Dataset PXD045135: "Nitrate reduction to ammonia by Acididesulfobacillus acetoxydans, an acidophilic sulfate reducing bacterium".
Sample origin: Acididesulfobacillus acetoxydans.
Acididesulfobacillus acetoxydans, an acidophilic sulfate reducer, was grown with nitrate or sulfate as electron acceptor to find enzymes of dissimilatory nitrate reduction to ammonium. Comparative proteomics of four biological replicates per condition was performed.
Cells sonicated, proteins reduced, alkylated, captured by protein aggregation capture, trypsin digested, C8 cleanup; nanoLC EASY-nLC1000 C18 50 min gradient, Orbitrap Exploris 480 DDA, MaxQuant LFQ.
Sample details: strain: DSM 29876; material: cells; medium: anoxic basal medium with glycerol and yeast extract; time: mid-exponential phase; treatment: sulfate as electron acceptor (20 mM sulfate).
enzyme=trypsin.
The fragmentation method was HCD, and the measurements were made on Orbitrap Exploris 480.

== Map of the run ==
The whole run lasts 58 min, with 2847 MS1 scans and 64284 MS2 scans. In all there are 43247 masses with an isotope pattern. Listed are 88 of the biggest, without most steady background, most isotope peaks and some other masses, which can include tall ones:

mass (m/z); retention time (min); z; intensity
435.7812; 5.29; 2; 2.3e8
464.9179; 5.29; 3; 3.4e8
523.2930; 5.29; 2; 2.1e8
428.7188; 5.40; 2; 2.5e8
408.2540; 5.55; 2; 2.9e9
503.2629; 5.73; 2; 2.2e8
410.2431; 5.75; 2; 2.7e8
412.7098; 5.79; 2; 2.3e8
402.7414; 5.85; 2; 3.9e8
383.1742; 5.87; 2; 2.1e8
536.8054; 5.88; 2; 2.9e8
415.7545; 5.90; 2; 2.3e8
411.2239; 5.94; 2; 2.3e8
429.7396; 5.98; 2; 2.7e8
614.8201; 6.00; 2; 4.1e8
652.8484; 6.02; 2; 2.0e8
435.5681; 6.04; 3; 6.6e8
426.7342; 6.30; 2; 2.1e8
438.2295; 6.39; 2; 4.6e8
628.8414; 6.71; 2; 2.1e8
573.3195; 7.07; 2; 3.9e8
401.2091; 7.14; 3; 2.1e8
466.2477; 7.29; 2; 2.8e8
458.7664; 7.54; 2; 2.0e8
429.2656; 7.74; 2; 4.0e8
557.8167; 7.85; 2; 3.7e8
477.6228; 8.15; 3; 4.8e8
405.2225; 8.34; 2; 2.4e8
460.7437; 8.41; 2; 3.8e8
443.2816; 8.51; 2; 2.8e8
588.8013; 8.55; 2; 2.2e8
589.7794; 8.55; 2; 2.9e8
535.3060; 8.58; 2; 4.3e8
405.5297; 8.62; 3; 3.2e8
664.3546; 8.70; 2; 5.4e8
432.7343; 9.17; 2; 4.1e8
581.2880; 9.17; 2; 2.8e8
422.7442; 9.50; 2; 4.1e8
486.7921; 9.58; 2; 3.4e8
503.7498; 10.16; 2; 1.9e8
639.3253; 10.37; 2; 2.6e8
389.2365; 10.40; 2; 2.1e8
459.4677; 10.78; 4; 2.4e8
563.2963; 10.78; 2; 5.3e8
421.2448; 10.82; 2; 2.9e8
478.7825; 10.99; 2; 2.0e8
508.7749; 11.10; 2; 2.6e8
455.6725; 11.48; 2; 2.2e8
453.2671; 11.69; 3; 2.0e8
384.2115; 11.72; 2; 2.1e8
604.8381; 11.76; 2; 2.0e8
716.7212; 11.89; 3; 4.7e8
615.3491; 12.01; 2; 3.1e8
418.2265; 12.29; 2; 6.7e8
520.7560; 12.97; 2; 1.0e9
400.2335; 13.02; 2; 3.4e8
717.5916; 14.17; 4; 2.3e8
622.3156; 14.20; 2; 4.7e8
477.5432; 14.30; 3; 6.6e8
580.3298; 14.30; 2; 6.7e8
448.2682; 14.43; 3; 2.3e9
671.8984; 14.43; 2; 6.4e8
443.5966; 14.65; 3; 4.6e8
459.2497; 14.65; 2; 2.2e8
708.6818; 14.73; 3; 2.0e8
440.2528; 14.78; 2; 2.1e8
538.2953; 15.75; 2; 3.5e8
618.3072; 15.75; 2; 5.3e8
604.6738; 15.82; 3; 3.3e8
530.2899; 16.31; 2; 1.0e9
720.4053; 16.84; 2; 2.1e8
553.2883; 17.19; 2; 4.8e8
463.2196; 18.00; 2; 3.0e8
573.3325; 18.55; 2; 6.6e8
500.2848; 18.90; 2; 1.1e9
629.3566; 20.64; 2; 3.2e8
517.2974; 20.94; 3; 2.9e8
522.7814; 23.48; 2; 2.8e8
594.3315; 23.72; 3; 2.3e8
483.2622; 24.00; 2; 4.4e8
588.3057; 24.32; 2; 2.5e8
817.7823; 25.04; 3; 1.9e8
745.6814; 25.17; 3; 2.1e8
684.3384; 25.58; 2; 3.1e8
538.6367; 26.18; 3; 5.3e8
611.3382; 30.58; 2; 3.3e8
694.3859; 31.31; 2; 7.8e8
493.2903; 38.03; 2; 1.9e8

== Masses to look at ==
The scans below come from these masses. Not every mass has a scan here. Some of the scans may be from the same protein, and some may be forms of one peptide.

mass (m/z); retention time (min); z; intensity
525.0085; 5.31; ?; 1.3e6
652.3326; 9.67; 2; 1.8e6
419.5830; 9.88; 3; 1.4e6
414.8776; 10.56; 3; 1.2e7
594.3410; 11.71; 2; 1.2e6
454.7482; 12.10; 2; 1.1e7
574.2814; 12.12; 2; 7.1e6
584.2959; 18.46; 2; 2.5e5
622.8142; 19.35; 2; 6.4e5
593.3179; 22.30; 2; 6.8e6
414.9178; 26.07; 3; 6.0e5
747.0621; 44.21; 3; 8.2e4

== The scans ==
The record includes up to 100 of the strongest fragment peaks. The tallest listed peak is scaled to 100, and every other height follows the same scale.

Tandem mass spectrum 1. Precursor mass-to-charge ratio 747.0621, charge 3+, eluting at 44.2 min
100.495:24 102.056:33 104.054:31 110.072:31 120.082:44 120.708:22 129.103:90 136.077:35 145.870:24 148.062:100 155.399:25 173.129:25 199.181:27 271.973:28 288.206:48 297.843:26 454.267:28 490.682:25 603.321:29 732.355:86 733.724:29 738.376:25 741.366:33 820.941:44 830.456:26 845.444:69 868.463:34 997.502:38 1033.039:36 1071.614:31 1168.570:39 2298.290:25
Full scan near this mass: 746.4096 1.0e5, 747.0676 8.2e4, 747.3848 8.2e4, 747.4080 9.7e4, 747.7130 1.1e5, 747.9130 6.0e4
Annotated peaks:
y_2 +LR	288.206
y_5 +EAD	603.321
y_6 +E	732.355
y_7 +L	845.444
y_9 +LL	1071.614
b_13	1168.570
immonium E	102.056
Proposed sequence: PNVTNGGAGESLALLLEEADLR, 60% or anything else, 40%

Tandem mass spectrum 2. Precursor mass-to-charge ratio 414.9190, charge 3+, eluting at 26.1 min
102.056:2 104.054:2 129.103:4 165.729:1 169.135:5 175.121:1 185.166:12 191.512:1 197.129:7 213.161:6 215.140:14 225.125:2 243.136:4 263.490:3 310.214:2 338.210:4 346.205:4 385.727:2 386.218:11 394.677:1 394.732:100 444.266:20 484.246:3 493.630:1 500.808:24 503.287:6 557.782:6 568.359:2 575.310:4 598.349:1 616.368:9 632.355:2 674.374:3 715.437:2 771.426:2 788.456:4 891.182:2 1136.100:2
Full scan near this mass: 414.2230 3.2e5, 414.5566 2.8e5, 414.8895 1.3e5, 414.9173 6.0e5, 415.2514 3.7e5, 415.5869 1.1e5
Annotated peaks:
y_1 +R	175.121
y_6²⁺	346.205
y_7 +P	788.456
y_7²⁺	394.732
y_8²⁺ +V	444.266
y_9²⁺ +L	500.808
b_2 +EL	243.136
y_5-NH3	575.310
y_6-NH3	674.374
y_7-NH3	771.426
y_7-NH3²⁺	386.218
b_2-H2O	225.125
b_3-H2O	338.210
a_1	102.056
a_2	215.140
internal VP-CO	169.135
internal LV-CO	185.166
internal VP	197.129
internal LV	213.161
internal LVP	310.214
Proposed sequence: ELLVPVFRGGR, 99%

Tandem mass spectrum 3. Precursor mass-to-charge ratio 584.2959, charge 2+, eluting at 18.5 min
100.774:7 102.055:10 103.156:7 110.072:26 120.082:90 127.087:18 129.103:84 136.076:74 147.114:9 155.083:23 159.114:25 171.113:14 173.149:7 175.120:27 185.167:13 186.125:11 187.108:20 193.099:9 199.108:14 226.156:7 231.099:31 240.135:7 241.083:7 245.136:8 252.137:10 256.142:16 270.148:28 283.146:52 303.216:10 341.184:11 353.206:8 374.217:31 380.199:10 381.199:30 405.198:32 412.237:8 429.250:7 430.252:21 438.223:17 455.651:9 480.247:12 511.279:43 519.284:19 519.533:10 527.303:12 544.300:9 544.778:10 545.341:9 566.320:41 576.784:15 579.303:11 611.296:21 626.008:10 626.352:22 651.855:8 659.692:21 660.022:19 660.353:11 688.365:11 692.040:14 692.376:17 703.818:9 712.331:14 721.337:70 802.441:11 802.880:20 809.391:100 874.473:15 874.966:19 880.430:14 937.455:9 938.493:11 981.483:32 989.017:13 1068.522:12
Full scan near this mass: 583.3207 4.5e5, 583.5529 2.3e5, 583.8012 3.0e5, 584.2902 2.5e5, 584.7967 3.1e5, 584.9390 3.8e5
Annotated peaks:
y_1 +K	147.114
y_4 +FGE	480.247
y_5 +M	611.296
y_6 +T	712.331
y_7 +P	809.391
y_7²⁺	405.198
y_8 +A	880.430
y_9 +T	981.483
y_10 +S	1068.522
b_2 +VS	187.108
y_1-H2O	129.103
b_3-H2O	270.148
b_4-H2O	341.184
a_2	159.114
immonium E	102.055
immonium F	120.082
Proposed sequence: VSTAPTMFGEK, 99%

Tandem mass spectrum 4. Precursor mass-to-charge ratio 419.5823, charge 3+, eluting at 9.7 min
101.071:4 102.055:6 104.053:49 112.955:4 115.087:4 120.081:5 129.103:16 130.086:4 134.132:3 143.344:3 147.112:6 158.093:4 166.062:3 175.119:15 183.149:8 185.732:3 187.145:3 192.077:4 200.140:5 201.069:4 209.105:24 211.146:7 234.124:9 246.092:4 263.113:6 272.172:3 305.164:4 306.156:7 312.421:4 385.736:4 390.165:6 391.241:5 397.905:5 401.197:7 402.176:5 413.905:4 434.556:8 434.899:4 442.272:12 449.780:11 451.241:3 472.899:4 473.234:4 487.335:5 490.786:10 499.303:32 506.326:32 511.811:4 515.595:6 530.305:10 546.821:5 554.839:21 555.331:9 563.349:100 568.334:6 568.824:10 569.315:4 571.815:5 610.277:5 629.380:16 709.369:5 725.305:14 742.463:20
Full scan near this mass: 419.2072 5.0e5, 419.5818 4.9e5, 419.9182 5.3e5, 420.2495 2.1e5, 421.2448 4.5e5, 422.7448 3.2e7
Annotated peaks:
y_1 +K	147.112
y_4 +AIR	487.335
y_7 +PSA	742.463
y_8²⁺ +R	449.780
y_9²⁺ +I	506.326
y_10²⁺ +N	563.349
b_2 +MN	246.092
y_1-H2O	129.103
y_1-NH3	130.086
y_3-NH3²⁺	200.140
y_10-NH3²⁺	554.839
prec-NH3³⁺	413.905
immonium M	104.053
Proposed sequence: MNIRPSAAIRK, 99%

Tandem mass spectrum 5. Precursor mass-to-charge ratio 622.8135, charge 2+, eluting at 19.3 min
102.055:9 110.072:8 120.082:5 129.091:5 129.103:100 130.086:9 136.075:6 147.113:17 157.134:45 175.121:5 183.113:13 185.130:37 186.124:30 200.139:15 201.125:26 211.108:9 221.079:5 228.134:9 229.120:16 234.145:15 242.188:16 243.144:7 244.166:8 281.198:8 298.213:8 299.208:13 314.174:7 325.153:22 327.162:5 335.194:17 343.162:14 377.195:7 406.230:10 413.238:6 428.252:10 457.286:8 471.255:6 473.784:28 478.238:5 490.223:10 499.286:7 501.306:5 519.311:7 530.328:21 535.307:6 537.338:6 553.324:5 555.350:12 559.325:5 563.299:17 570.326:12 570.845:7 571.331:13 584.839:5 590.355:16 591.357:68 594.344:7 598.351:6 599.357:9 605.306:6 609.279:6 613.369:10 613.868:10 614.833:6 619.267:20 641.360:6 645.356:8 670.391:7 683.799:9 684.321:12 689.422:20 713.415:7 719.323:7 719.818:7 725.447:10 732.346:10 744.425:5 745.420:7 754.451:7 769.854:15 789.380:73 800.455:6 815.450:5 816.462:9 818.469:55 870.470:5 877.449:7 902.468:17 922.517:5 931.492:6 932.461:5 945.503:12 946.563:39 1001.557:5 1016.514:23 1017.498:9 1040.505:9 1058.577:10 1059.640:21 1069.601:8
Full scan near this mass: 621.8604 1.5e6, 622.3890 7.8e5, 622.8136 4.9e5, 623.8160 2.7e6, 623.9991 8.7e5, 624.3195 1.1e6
Annotated peaks:
y_4	490.223
y_5 +E	619.267
y_6 +L	732.346
y_7 +G	789.380
y_8 +L	902.468
y_9 +N	1016.514
b_2 +EV	229.120
b_3 +N	343.162
b_2-H2O	211.108
b_3-H2O	325.153
a_1	102.055
a_2	201.125
Proposed sequence: EVNLGLEEREG, 99%
Likely also present: AIIKEVALATSK/2 at m/z 622.39, with y_1 147.113, b_2 185.130, y_2 234.145, b_3 298.213, y_3 335.194, y_4 406.230, b_5 555.350, y_6 590.355, y_7 689.422, y_8 818.469, y_9 946.563, y_10 1059.640

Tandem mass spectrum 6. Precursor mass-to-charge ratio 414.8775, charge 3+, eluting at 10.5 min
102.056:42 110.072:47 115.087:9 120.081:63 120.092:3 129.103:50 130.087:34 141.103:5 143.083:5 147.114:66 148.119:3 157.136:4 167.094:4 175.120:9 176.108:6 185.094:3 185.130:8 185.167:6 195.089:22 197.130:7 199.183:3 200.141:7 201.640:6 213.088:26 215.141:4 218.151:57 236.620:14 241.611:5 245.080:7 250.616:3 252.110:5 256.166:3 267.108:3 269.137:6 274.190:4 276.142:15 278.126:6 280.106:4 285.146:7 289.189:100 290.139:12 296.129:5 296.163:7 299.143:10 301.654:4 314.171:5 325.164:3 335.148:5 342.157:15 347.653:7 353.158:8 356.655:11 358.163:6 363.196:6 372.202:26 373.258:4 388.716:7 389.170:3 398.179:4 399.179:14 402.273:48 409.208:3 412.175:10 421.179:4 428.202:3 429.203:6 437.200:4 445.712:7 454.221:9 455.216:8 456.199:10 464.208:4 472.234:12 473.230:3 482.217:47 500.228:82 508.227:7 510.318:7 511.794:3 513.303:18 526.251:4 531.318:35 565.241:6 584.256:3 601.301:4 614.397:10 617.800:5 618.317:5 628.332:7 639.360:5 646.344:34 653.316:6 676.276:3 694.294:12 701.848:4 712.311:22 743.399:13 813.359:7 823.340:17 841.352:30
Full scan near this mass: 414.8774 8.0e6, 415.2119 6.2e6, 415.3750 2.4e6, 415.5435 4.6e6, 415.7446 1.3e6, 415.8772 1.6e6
Annotated peaks:
y_1 +K	147.114
y_2 +A	218.151
y_3 +A	289.189
y_4 +I	402.273
y_4²⁺	201.640
y_5 +E	531.318
y_6 +D	646.344
y_7 +P	743.399
y_7²⁺	372.202
b_3 +FGH	342.157
b_4 +G	399.179
b_5 +T	500.228
b_5²⁺	250.616
b_6²⁺ +P	299.143
b_7 +D	712.311
b_7²⁺	356.655
b_8 +E	841.352
b_8²⁺	421.179
y_1-H2O	129.103
y_1-NH3	130.087
y_2-H2O	200.141
y_5-H2O	513.303
y_6-H2O	628.332
y_7-H2O²⁺	363.196
b_5-H2O	482.217
b_5-H2O²⁺	241.611
b_6-H2O²⁺	290.139
b_7-H2O	694.294
b_7-H2O²⁺	347.653
b_8-H2O	823.340
b_8-H2O²⁺	412.175
a_5	472.234
a_8	813.359
internal AA-CO	115.087
internal AA	143.083
internal IA-CO	157.136
internal GH-CO	167.094
internal PD-CO	185.094
internal IA	185.130
internal GH	195.089
internal PD	213.088
internal DE	245.080
internal GHG	252.110
internal IAA	256.166
internal EIA-H2O	296.163
internal EIA	314.171
internal GHGT	353.158
internal DEI	358.163
internal DEIA	429.203
internal PDEI	455.216
internal PDEIA	526.251
immonium E	102.056
immonium H	110.072
immonium F	120.081
y_1 iso1	148.119
Proposed sequence: FGHGTPDEIAAK, 99%

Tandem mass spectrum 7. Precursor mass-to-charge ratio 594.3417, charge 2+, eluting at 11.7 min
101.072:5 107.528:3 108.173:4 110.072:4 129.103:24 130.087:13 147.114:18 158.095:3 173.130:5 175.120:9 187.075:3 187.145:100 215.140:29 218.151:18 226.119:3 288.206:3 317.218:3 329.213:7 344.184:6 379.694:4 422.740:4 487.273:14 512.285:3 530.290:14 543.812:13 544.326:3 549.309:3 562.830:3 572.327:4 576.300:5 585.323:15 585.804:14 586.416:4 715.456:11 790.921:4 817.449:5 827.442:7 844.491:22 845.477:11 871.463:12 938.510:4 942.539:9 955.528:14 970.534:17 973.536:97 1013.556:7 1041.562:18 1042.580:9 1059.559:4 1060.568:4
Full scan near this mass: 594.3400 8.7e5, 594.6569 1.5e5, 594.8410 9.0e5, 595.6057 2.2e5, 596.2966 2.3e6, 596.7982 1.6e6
Annotated peaks:
y_1 +K	147.114
y_2 +A	218.151
y_3 +V	317.218
y_5 +RL	586.416
y_6 +E	715.456
y_7 +E	844.491
y_8 +E	973.536
y_8²⁺	487.273
y_9²⁺ +I	543.812
b_2 +TI	215.140
b_3 +E	344.184
b_6²⁺ +EER	379.694
b_7 +L	871.463
b_8 +V	970.534
b_9 +A	1041.562
y_1-H2O	129.103
y_1-NH3	130.087
y_8-H2O	955.528
b_9-H2O²⁺	512.285
a_2	187.145
prec-H2O²⁺	585.323
Proposed sequence: TIEEERLVAK, 99%

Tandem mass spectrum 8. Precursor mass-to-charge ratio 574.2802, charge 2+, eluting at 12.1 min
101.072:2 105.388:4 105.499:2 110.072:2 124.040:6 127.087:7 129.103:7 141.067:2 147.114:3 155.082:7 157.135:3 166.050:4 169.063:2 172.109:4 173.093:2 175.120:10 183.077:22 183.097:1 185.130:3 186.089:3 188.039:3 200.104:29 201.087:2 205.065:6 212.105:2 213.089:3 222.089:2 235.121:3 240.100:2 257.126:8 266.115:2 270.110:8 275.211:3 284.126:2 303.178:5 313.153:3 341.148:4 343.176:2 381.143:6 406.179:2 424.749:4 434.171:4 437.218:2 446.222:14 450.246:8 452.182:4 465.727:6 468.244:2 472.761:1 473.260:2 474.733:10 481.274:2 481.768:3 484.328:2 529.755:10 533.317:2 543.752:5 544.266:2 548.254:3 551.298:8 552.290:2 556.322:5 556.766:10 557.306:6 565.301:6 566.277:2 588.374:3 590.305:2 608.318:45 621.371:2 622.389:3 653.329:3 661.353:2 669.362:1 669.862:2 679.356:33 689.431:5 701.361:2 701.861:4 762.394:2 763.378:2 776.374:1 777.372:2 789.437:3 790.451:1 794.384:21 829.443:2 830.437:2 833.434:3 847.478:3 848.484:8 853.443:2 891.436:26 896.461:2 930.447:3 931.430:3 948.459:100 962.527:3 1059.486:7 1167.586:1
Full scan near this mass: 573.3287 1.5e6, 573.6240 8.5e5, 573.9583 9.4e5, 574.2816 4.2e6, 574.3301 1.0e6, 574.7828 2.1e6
Annotated peaks:
y_1 +R	175.120
y_3 +GA	303.178
y_4 +F	450.246
y_5 +T	551.298
y_6 +G	608.318
y_7 +A	679.356
y_8 +D	794.384
y_9 +P	891.436
y_9²⁺	446.222
y_10 +G	948.459
y_10²⁺	474.733
b_2 +AQ	200.104
b_3 +G	257.126
y_6-H2O	590.305
y_8-H2O	776.374
y_9-H2O²⁺	437.218
y_10-H2O	930.447
y_10-NH3	931.430
y_10-H2O²⁺	465.727
y_11-NH3	1059.486
y_11-H2O²⁺	529.755
b_2-NH3	183.077
b_3-NH3	240.100
b_5-NH3	452.182
a_2	172.109
internal GP-CO	127.087
internal GP	155.082
internal QG	186.089
internal PD	213.089
internal GPD	270.110
internal PDA	284.126
internal GPDA	341.148
immonium Q	101.072
Proposed sequence: AQGPDAGTFGAR, 99%

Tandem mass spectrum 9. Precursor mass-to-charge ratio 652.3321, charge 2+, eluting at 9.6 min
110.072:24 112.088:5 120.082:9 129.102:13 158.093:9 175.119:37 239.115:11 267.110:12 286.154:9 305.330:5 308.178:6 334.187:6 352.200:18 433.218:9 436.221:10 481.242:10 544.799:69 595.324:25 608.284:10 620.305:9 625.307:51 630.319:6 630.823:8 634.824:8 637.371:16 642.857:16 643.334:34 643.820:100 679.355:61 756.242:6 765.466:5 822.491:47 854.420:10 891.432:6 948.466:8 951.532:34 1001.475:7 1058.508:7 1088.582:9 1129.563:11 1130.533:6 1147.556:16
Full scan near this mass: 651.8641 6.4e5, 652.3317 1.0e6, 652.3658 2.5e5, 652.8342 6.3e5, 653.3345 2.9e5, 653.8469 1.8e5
Relative to scan 8, the neutral mass is about 156.10 Da heavier. The peaks in common include scan 8's y_1, y_7, y_9 and y_10.
Annotated peaks:
y_1 +R	175.119
y_7	679.355
y_9 +PD	891.432
y_10 +G	948.466
y_12 +AQ	1147.556
b_6	625.307
b_9 +AGT	854.420
b_10 +F	1001.475
b_11 +G	1058.508
y_1-NH3	158.093
y_3-NH3	286.154
y_4-NH3	433.218
y_12-NH3	1130.533
b_6-NH3	608.284
prec-H2O²⁺	643.334
prec-NH3²⁺	643.820
immonium R-NH3	112.088
immonium F	120.082
Proposed sequence: RAQGPDAGTFGAR, 99%
Likely also present: LTHEGKSYLVR/2 at m/z 651.86, with b_3 352.200, b_4 481.242, y_5 637.371, y_6 765.466, y_7 822.491, y_8 951.532, y_9 1088.582

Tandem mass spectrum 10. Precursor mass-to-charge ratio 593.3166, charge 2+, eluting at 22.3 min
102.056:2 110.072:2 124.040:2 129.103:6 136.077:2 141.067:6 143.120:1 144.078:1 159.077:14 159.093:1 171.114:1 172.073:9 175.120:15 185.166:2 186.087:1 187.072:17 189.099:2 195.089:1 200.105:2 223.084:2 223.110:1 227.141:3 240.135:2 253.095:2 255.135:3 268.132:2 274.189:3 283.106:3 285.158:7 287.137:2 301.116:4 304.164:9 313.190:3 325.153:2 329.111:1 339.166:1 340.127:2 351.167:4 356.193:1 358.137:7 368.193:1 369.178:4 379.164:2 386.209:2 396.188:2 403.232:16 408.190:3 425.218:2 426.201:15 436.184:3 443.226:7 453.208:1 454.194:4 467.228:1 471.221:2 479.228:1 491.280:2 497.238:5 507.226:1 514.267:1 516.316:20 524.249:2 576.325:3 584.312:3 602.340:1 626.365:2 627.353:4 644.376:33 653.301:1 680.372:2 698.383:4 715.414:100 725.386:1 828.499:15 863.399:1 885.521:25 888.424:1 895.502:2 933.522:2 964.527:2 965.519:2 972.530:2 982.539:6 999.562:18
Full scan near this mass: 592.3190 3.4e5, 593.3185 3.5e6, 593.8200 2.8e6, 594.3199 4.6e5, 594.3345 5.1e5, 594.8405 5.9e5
Annotated peaks:
y_1 +R	175.120
y_2 +E	304.164
y_3 +V	403.232
y_4 +I	516.316
y_5 +Q	644.376
y_6 +A	715.414
y_7 +L	828.499
y_8 +G	885.521
y_9 +N	999.562
b_2 +GE	187.072
b_3 +N	301.116
b_4 +G	358.137
b_5 +L	471.221
y_2-NH3	287.137
y_3-NH3	386.209
y_5-H2O	626.365
y_5-NH3	627.353
y_6-NH3	698.383
y_9-NH3	982.539
y_9-H2O²⁺	491.280
b_3-H2O	283.106
b_4-H2O	340.127
b_5-H2O	453.208
b_5-NH3	454.194
b_6-H2O	524.249
a_2	159.077
a_5	443.226
prec-H2O²⁺	584.312
internal GL-CO	143.120
internal NG-CO	144.078
internal GL	171.114
internal NG	172.073
internal AQ	200.105
internal NGL	285.158
internal LAQ	313.190
internal NGLA	356.193
immonium E	102.056
Proposed sequence: GENGLAQIVER, 99%

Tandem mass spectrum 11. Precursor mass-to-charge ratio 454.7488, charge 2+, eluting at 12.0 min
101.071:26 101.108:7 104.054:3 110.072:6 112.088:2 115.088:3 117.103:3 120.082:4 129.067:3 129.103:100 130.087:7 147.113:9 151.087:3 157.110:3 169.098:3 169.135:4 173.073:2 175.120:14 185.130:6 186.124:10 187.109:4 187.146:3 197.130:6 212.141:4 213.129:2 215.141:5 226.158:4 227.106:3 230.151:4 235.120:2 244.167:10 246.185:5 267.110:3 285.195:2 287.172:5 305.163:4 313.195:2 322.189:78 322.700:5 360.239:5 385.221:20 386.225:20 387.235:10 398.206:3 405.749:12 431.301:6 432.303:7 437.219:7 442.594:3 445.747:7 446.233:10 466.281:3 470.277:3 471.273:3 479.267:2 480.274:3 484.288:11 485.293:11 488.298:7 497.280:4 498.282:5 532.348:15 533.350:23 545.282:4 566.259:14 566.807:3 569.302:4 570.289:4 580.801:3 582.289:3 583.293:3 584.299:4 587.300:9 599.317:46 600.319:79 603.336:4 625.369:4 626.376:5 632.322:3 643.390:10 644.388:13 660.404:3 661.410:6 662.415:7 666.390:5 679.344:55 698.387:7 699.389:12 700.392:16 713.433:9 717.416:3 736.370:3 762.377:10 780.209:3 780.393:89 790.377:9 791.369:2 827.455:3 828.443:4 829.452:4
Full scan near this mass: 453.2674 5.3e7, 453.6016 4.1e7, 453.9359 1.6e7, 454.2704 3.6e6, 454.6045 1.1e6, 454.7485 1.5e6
Annotated peaks:
y_1 +R	175.120
y_2 +F	322.189
y_3 +D	437.219
y_4 +E	566.259
y_5 +L	679.344
y_6 +T	780.393
b_2 +KT	230.151
b_5 +LED	587.300
y_1-H2O	157.110
y_2-NH3	305.163
y_6-H2O	762.377
b_2-H2O	212.141
b_5-H2O	569.302
a_1	101.108
prec-H2O²⁺	445.747
prec-NH3²⁺	446.233
immonium R-NH3	112.088
immonium F	120.082
Proposed sequence: KTLEDFR, 99%
Likely also present: RIDVDVQTGKVK/3 at m/z 453.27, with y_1 147.113, y_2 246.185, b_3 385.221, y_4 431.301, b_4 484.288, y_5 532.348, b_5 599.317, y_6 660.404, b_6 698.387

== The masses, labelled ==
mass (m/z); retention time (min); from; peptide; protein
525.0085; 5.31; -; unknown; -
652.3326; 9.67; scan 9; RAQGPDAGTFGAR; Nicotinate phosphoribosyltransferase (A0A8S0Y237)
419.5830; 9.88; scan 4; MNIRPSAAIRK; Antitoxin (A0A8S0WZZ1)
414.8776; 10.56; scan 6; FGHGTPDEIAAK; Alpha/Beta hydrolase fold (A0A8S0W285)
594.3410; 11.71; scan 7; TIEEERLVAK; Integrator complex subunit 11 (A0A8S0XZ37)
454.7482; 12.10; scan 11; KTLEDFR; Nicotinate phosphoribosyltransferase (A0A8S0Y237)
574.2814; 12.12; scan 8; AQGPDAGTFGAR; Nicotinate phosphoribosyltransferase (A0A8S0Y237)
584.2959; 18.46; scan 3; VSTAPTMFGEK; Type II secretion system protein E (A0A8S0VX44)
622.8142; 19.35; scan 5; EVNLGLEEREG; Nicotinate phosphoribosyltransferase (A0A8S0Y237)
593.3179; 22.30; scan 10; GENGLAQIVER; 2-hydroxyglutaryl-CoA dehydratase, D-component (A0A8S0WFN1)
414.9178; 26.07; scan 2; ELLVPVFRGGR; Nicotinate phosphoribosyltransferase (A0A8S0Y237)
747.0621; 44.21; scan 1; PNVTNGGAGESLALLLEEADLR (uncertain); 2-hydroxyglutaryl-CoA dehydratase, D-component (A0A8S0WFN1), if the peptide is right

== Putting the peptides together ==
- Scans 2, 5, 8, 9 and 11: 5 peptides of Nicotinate phosphoribosyltransferase (DEACI_0507, A0A8S0Y237). These scans cover residues 153-165, 394-400, 403-413 and 466-476 of its 476 residues.